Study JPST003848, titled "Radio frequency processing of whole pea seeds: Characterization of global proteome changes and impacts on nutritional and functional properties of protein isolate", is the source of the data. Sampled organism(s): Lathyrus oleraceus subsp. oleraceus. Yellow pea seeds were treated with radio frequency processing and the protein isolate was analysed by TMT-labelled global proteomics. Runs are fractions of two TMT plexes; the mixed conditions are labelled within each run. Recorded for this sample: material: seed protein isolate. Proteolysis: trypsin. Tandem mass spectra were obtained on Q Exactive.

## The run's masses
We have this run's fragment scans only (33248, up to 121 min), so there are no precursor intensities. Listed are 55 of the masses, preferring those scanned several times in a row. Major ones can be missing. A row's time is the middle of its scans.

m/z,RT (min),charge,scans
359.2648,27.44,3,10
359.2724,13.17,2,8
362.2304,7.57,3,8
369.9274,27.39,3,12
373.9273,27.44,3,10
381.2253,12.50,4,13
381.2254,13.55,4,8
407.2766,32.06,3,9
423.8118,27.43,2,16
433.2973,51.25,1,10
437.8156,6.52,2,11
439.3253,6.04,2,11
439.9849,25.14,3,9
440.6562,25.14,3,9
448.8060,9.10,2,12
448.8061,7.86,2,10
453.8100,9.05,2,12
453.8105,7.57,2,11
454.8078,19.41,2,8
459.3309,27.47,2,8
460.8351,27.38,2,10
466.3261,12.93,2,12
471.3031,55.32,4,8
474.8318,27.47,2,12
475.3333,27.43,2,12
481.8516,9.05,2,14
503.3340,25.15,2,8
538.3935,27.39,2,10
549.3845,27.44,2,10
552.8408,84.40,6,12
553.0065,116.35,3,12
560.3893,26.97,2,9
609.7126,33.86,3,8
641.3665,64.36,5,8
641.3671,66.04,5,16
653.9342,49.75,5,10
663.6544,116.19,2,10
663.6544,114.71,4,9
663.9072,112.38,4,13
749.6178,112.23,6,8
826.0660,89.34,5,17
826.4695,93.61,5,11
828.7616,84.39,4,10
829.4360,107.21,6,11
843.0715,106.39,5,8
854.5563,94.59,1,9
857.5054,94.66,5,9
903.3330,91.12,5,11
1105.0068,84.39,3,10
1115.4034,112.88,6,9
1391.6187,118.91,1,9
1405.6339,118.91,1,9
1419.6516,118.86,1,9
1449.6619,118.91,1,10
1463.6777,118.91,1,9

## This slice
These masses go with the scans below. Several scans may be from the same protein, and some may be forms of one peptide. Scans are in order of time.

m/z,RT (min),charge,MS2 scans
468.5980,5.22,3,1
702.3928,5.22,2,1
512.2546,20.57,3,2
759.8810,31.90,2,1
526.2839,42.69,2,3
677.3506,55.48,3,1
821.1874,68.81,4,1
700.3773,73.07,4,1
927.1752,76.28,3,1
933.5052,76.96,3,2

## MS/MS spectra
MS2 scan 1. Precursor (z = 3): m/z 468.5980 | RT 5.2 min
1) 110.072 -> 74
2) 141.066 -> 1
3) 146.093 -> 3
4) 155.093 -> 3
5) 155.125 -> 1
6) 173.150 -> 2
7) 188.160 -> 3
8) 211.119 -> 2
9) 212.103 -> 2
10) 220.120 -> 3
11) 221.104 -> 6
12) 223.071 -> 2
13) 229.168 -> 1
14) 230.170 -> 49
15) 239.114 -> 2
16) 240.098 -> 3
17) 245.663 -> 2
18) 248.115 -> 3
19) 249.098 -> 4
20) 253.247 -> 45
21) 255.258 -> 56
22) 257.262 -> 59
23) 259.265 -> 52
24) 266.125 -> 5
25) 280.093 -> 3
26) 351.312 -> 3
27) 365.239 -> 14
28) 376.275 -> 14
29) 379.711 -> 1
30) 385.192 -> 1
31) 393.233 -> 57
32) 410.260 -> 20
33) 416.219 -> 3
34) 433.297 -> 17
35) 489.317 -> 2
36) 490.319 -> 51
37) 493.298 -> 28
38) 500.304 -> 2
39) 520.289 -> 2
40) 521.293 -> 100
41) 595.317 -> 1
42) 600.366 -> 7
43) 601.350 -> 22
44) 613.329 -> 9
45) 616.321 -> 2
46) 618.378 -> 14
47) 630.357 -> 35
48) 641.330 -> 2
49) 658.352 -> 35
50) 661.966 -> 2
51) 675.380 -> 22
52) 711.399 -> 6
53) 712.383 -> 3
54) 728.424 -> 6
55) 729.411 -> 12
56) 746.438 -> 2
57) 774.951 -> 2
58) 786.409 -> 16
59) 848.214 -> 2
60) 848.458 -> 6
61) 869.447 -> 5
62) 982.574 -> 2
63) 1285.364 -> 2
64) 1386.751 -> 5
Annotated peaks:
521.293: b2
110.072: immonium H
393.233: b1
490.319: y3
230.170: tag ion
658.352: b3
630.357: a3
493.298: a2
601.350: y4-NH3
433.297: y2
786.409: b4
376.275: y1
618.378: y4
365.239: a1
729.411: y5-NH3
600.366: y4-H2O
266.125: int QH
746.438: y5
641.330: b3-NH3
245.663: y3++
385.192: b4-NH3++
Putative peptide: [+229.1629]-YQHQQGGK[+229.1629] (confidence 0.99)

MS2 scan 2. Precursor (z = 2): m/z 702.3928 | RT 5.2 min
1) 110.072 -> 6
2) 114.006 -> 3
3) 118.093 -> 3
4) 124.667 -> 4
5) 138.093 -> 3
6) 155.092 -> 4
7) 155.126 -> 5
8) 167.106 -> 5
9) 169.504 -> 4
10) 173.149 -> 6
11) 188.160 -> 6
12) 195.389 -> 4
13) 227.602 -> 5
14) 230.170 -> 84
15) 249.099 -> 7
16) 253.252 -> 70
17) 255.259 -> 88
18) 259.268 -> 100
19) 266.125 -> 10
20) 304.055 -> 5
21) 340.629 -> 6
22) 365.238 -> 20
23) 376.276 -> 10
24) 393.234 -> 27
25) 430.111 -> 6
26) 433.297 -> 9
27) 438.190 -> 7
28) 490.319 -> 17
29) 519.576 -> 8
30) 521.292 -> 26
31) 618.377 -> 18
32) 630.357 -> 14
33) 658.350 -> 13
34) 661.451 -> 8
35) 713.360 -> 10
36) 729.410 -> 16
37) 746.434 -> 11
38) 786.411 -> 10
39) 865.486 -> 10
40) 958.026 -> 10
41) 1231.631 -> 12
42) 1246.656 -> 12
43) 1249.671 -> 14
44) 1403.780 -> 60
Same neutral mass as scan 1, in a different charge state and at about the same time. The peaks in common include scan 1's b2, b3, b4, y1, y2, y3, y4 and y5.
Annotated peaks:
230.170: tag ion
1403.780: precursor
393.234: b1
521.292: b2
365.238: a1
618.377: y4
490.319: y3
729.410: y5-NH3
630.357: a3
658.350: b3
746.434: y5
376.276: y1
786.411: b4
433.297: y2
110.072: immonium H
Putative peptide: [+229.1629]-YQHQQGGK[+229.1629] (confidence 0.99)

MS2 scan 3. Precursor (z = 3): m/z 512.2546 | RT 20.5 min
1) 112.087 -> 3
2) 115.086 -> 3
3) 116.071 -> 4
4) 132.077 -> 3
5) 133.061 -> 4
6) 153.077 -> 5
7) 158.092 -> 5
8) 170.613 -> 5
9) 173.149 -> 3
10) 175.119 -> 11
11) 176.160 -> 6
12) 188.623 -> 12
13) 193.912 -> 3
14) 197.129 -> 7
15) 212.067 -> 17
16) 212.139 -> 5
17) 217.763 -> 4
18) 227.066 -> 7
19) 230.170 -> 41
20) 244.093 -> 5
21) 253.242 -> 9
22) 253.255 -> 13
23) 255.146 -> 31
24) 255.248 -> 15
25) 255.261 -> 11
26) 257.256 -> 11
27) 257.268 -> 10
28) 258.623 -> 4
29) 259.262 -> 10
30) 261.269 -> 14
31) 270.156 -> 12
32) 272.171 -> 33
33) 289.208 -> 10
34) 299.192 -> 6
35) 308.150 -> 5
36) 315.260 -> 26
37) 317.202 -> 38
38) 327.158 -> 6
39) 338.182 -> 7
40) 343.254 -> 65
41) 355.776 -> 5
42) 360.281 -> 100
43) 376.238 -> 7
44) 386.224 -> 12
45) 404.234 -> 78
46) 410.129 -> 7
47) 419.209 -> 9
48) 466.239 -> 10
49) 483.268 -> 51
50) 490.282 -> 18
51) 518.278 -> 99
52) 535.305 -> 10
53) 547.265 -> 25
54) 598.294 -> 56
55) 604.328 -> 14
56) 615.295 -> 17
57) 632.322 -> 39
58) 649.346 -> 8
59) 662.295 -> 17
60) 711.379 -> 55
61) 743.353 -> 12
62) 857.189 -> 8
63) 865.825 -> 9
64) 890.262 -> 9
Annotated peaks:
518.278: b3
404.234: b2
598.294: y5-CH4SO
711.379: y6-CH4SO
483.268: y4-CH4SO
230.170: tag ion
632.322: b4
317.202: b1
272.171: y2
255.146: y2-NH3
547.265: y4
490.282: a3
662.295: y5
615.295: b4-NH3
604.328: a4
743.353: b5-NH3
386.224: b2-H2O
175.119: y1
289.208: a1
419.209: y3
376.238: a2
158.092: y1-NH3
112.087: immonium R-NH3
Putative peptide: [+229.1629]-SSNNQLDQM[+15.9949]PR (confidence 0.99)

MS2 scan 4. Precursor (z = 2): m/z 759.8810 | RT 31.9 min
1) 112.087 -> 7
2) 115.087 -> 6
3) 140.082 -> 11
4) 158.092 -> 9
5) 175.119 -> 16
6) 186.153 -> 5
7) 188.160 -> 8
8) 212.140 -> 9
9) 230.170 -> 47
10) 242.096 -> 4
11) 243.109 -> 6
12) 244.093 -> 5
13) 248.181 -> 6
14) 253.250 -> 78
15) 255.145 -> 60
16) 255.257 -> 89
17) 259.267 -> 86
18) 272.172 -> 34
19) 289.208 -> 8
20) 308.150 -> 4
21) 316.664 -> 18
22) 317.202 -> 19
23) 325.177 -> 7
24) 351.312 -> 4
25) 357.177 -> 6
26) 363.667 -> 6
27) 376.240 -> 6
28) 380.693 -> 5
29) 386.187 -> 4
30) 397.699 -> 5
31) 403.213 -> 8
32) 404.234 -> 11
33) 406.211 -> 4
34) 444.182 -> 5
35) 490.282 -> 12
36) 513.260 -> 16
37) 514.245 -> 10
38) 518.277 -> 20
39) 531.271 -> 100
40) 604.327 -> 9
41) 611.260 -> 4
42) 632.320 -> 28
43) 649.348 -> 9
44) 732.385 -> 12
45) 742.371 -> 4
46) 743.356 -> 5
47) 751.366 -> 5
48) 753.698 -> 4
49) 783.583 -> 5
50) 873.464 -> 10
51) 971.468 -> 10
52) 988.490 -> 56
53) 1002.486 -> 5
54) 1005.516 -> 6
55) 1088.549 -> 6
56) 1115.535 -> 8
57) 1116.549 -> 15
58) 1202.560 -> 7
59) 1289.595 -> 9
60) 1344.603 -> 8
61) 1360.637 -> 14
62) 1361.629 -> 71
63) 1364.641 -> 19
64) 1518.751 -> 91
Relative to scan 3, this peptide measures about 15.99 Da lighter. The peaks in common include scan 3's b1, b2, b3, b4, y1 and y2. Shifted by that mass: scan 3's y3 to 403.213, y4 to 531.271.
Annotated peaks:
531.271: y4
1518.751: precursor
255.145: y2-NH3
988.490: b7
230.170: tag ion
272.172: y2
632.320: b4
518.277: b3
317.202: b1
175.119: y1
513.260: y4-H2O
1116.549: b8
490.282: a3
404.234: b2
873.464: b6
971.468: b7-NH3
514.245: y4-NH3
158.092: y1-NH3
604.327: a4
1115.535: y9
289.208: a1
403.213: y3
112.087: immonium R-NH3
1202.560: y10
357.177: int QLD
1088.549: a8
376.240: a2
444.182: int SNNQ
751.366: precursor-NH3++
743.356: b5-NH3
386.187: y3-NH3
742.371: b5-H2O
Putative peptide: [+229.1629]-SSNNQLDQMPR (confidence 0.99)

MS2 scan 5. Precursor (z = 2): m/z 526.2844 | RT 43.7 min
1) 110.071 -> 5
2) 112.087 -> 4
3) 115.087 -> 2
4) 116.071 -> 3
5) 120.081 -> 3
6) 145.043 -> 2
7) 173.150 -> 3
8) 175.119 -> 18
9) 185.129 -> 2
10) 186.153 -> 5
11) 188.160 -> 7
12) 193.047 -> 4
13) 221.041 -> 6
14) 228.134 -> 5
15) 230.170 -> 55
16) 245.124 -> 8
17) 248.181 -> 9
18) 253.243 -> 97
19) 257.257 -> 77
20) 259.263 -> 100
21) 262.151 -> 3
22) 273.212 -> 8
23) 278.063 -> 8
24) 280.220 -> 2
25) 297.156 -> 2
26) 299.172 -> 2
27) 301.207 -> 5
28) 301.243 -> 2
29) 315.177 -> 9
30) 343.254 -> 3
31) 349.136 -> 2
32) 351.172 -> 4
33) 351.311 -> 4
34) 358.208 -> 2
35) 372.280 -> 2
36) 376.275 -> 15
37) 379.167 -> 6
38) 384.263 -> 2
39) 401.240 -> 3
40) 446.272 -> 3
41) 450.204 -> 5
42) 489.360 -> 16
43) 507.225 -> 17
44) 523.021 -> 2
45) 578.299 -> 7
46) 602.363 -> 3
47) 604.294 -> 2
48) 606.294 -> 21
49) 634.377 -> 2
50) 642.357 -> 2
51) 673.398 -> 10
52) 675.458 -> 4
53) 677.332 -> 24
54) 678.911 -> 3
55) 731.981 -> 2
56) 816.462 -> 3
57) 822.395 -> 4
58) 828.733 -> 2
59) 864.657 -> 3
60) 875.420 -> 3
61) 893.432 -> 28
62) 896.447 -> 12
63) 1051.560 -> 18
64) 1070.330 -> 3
Annotated peaks:
230.170: tag ion
677.332: b5
606.294: b4
1051.560: precursor
175.119: y1
507.225: b3
673.398: y7
245.124: y2-NH3
578.299: a4
379.167: b1
450.204: b2
112.087: immonium R-NH3
351.172: a1
602.363: y6
446.272: y4
262.151: y2
358.208: y3-NH3
Putative peptide: [+229.1629]-C[+45.9877]AGVALSR (confidence 0.90)

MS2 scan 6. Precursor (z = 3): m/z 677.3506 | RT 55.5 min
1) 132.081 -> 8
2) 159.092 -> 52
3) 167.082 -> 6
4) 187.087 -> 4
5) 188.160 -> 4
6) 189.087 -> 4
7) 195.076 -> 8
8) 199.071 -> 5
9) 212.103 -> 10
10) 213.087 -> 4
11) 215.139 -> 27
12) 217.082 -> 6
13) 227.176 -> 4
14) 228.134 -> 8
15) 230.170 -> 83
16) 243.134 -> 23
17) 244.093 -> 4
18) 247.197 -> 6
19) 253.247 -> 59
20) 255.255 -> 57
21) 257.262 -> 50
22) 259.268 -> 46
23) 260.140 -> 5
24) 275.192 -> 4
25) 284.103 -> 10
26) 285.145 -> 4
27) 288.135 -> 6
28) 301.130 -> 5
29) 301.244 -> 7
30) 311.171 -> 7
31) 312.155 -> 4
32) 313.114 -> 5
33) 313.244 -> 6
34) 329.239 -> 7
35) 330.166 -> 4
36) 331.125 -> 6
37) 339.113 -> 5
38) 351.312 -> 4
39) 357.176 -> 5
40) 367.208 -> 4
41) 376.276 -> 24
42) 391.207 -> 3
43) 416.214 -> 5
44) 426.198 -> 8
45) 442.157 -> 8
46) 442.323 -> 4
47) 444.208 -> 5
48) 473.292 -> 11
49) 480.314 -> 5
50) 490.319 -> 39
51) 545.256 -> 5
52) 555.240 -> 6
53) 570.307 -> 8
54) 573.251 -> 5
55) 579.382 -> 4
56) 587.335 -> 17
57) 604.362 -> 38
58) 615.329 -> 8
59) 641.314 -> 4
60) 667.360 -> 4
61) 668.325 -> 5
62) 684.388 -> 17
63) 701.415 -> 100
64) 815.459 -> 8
Annotated peaks:
701.415: y4
230.170: tag ion
159.092: immonium W
490.319: y2
604.362: y3
215.139: a2
376.276: y1
243.134: b2
684.388: y4-NH3
587.335: y3-NH3
473.292: y2-NH3
212.103: int NP
228.134: int GGL
815.459: y5
331.125: int SEGG
555.240: b6-H2O
217.082: int ES
288.135: int TW
545.256: a6
199.071: int ES-H2O
301.130: int WN
260.140: int TW-CO
573.251: b6
357.176: int EGGL
668.325: b7-H2O
312.155: b3-H2O
244.093: int EGG
189.087: int ES-CO
330.166: b3
227.176: int LI
Putative peptide: IESEGGLIETWNPNNK[+229.1629] (confidence 0.99)

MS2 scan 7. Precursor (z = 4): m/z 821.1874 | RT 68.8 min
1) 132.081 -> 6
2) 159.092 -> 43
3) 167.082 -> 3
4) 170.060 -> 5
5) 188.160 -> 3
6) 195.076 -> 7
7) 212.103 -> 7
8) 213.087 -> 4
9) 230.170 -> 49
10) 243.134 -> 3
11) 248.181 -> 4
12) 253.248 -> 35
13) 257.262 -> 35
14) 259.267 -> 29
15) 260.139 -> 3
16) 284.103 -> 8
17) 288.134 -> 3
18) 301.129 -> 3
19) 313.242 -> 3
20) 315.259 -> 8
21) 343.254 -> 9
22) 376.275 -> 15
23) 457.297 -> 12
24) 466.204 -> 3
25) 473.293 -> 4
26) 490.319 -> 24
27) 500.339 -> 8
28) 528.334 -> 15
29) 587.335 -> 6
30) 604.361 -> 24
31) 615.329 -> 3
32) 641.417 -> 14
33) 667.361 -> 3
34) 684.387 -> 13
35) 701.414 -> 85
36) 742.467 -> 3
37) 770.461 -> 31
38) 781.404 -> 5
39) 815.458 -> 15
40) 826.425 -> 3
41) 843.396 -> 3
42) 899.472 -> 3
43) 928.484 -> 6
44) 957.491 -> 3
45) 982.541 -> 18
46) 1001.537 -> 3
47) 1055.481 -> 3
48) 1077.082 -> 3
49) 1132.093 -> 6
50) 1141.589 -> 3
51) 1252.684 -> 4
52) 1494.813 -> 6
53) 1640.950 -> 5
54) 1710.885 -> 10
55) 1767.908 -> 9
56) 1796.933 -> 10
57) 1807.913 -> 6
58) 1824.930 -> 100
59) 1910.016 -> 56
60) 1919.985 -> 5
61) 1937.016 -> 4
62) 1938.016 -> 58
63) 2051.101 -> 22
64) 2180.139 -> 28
Against scan 6, this peptide measures about 1251.69 Da heavier. Recurring here: that scan's y1, y2, y3, y4 and y5. Moved by the same mass: that scan's b2 to 1494.813 (b11 here), b6 to 1824.930 (b15 here).
Annotated peaks:
1824.930: b15
701.414: y4
1938.016: b16
1910.016: a16
230.170: tag ion
159.092: immonium W
770.461: b5
2180.139: b18
490.319: y2
604.361: y3
2051.101: b17
982.541: b7
528.334: b3
815.458: y5
376.275: y1
641.417: b4
684.387: y4-NH3
457.297: b2
1710.885: b13
1796.933: a15
343.254: b1
1767.908: b14
500.339: a3
315.259: a1
212.103: int NP
1132.093: b19-H2O++
1807.913: b15-NH3
1494.813: b11
587.335: y3-NH3
1919.985: b16-H2O
1252.684: b9
213.087: int PD
473.293: y2-NH3
243.134: int LE
1141.589: y18-H2O++
288.134: int TW
260.139: int TW-CO
301.129: int WN
742.467: a5
1001.537: y6
Putative peptide: [+229.1629]-LNALEPDNRIESEGGLIETWNPNNK[+229.1629] (confidence 0.99)

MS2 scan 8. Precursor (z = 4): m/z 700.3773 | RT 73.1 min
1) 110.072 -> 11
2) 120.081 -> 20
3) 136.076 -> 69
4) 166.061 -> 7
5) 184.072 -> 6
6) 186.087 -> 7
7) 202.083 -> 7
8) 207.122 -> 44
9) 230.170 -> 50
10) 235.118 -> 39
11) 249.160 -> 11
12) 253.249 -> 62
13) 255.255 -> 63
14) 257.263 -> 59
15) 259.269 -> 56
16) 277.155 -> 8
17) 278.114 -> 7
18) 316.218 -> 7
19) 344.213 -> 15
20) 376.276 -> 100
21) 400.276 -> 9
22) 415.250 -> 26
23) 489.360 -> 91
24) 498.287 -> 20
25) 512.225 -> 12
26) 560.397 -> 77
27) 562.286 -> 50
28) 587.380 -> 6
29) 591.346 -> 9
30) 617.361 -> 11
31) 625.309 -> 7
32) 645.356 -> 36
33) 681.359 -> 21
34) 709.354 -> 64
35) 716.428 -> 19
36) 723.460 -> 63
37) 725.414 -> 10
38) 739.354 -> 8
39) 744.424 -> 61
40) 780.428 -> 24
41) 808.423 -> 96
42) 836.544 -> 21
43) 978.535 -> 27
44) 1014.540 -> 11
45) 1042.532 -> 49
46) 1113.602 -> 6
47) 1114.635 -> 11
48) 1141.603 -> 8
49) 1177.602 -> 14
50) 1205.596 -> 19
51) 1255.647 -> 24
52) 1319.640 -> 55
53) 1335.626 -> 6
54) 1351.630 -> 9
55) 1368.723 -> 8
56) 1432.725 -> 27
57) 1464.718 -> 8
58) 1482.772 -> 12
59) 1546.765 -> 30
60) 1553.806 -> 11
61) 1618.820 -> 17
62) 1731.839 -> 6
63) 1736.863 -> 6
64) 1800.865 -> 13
Annotated peaks:
376.276: y1
489.360: y2
560.397: y3
136.076: immonium Y
723.460: y4
230.170: tag ion
836.544: y5
120.081: immonium F
716.428: y11-H2O++
344.213: b1
512.225: int PHYN
110.072: immonium H
316.218: a1
625.309: int PHYNL
Putative peptide: [+229.1629]-NTM[+15.9949]FVPHYNLN[+0.9840]ANSIIYALK[+229.1629] (confidence 0.30); or [+229.1629]-NTM[+15.9949]FVPHYNLNAN[+0.9840]SIIYALK[+229.1629] (confidence 0.30); or [+229.1629]-NTM[+15.9949]FVPHYN[+0.9840]LNANSIIYALK[+229.1629] (confidence 0.25)

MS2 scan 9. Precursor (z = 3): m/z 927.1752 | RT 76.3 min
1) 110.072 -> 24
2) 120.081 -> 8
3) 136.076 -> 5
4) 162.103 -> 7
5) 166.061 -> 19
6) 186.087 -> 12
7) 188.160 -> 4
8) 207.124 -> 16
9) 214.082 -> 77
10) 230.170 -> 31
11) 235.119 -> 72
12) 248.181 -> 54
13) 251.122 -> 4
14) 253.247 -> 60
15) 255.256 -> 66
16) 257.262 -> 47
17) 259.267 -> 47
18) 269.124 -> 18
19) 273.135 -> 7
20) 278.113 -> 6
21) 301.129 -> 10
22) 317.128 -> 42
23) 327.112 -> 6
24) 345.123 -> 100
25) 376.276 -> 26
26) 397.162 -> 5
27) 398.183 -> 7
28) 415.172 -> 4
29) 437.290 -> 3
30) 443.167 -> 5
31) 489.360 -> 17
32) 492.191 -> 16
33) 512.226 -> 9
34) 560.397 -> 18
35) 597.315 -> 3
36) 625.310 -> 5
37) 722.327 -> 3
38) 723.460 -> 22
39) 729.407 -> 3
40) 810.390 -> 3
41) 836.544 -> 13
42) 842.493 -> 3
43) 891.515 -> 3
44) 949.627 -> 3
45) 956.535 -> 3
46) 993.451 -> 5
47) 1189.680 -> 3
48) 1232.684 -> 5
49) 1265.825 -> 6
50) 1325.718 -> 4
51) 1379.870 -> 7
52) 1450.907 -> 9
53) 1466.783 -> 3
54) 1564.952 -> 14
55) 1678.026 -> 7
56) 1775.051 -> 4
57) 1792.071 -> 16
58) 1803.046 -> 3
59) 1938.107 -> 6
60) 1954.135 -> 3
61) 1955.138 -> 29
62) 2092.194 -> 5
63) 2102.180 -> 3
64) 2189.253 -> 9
Annotated peaks:
230.170: tag ion
376.276: y1
110.072: immonium H
723.460: y4
560.397: y3
489.360: y2
836.544: y5
120.081: immonium F
136.076: immonium Y
949.627: y6
Putative peptide: [+229.1629]-NTM[+15.9949]FVPHYNLNANS[-18.0106]IIYALK[+229.1629] (confidence 0.20); or [+229.1629]-NT[-18.0106]M[+15.9949]FVPHYNLNANSIIYALK[+229.1629] (confidence 0.15)

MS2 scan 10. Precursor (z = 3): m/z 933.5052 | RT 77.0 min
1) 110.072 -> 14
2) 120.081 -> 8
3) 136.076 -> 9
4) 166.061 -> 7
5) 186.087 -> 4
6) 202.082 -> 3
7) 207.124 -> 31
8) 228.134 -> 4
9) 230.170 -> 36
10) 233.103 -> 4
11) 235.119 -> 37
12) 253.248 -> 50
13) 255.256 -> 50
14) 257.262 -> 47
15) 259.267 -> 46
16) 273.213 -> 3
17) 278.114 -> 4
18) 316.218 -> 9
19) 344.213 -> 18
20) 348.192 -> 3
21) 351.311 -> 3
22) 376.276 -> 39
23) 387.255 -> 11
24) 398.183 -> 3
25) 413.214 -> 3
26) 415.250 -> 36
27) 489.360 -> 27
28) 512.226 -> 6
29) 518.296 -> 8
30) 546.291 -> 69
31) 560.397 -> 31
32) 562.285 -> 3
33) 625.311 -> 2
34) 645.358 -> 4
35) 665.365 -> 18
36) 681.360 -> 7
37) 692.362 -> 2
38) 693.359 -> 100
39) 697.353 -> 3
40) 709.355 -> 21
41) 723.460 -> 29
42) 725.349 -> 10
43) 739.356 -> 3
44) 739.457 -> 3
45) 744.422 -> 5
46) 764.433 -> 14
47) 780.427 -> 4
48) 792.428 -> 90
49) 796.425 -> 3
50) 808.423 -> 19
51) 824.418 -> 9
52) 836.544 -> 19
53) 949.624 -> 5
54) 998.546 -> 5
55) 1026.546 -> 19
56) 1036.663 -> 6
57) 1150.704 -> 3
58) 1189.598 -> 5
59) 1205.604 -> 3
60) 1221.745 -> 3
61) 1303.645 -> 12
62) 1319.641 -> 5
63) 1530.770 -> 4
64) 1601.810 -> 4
Annotated peaks:
376.276: y1
230.170: tag ion
560.397: y3
723.460: y4
489.360: y2
836.544: y5
344.213: b1
110.072: immonium H
136.076: immonium Y
316.218: a1
824.418: b12++
120.081: immonium F
512.226: int PHYN
1036.663: y7
949.624: y6
398.183: int PHY
413.214: int NLNA
1221.745: y9
348.192: int IYA
739.356: int PHYNLN
1150.704: y8
625.311: int PHYNL
Putative peptide: [+229.1629]-NTM[+15.9949]FVPHYNLNANSIIYALK[+229.1629] picked at isotope +1 (confidence 0.40); or [+229.1629]-NTM[+15.9949]FVPHYNLN[+0.9840]ANSIIYALK[+229.1629] (confidence 0.30); or [+229.1629]-NTM[+15.9949]FVPHYN[+0.9840]LNANSIIYALK[+229.1629] (confidence 0.25)

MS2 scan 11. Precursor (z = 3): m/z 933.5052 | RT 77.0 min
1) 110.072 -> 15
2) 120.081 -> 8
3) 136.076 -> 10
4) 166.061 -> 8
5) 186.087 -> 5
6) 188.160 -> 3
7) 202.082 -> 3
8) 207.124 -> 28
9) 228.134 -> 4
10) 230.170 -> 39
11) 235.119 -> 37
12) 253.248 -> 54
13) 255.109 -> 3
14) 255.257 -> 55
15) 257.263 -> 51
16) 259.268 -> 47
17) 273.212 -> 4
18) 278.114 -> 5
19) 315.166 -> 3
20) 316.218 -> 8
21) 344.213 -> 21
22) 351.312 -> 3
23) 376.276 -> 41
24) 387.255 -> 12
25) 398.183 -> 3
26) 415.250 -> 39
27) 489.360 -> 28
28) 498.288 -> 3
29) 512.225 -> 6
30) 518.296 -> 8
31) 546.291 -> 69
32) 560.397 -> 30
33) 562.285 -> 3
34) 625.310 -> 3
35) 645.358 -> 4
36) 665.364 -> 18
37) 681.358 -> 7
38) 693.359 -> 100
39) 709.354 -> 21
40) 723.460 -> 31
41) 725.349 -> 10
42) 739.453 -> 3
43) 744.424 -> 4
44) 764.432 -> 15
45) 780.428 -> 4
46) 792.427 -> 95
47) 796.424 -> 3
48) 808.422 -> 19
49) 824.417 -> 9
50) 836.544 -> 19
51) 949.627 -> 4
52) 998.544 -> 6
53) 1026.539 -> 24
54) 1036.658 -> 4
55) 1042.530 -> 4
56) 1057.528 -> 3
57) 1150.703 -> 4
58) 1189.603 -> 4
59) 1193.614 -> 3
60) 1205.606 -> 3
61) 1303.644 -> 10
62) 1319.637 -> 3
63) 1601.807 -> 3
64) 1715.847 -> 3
Annotated peaks:
376.276: y1
230.170: tag ion
723.460: y4
560.397: y3
489.360: y2
344.213: b1
836.544: y5
110.072: immonium H
136.076: immonium Y
824.417: b12++
316.218: a1
120.081: immonium F
512.225: int PHYN
1036.658: y7
1150.703: y8
949.627: y6
315.166: int NSI
398.183: int PHY
625.310: int PHYNL
Putative peptide: [+229.1629]-NTM[+15.9949]FVPHYNLNANSIIYALK[+229.1629] picked at isotope +1 (confidence 0.40); or [+229.1629]-NTM[+15.9949]FVPHYN[+0.9840]LNANSIIYALK[+229.1629] (confidence 0.20); or [+229.1629]-NTM[+15.9949]FVPHYNLN[+0.9840]ANSIIYALK[+229.1629] (confidence 0.20)

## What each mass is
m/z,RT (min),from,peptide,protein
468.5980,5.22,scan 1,[+229.1629]-YQHQQGGK[+229.1629],LEGA2 (or a close relative)
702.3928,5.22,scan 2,[+229.1629]-YQHQQGGK[+229.1629],LEGA2 (or a close relative)
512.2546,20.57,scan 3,[+229.1629]-SSNNQLDQM[+15.9949]PR,LEGA2 (or a close relative)
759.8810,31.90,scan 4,[+229.1629]-SSNNQLDQMPR,LEGA2 (or a close relative)
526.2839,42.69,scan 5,[+229.1629]-C[+45.9877]AGVALSR,LEGA2 (or a close relative)
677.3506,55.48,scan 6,IESEGGLIETWNPNNK[+229.1629],LEGA2 (or a close relative)
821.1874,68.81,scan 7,[+229.1629]-LNALEPDNRIESEGGLIETWNPNNK[+229.1629],LEGA2
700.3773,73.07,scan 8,[+229.1629]-NTM[+15.9949]FVPHYNLN[+0.9840]ANSIIYALK[+229.1629] (uncertain),a variant or close relative of LEGA2
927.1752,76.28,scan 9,[+229.1629]-NTM[+15.9949]FVPHYNLNANS[-18.0106]IIYALK[+229.1629] (only a guess),"a variant or close relative of LEGA2, if the peptide is right"
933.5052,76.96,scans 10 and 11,[+229.1629]-NTM[+15.9949]FVPHYNLNANSIIYALK[+229.1629] picked at isotope +1 (uncertain),a variant or close relative of LEGA2

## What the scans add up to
- Scans 1, 2, 3, 4, 5, 6, 7, 8 and 10: 6 peptides of Legumin A2 (LEGA2, P15838) or of its close relatives. Scans 9 and 11 may belong here too.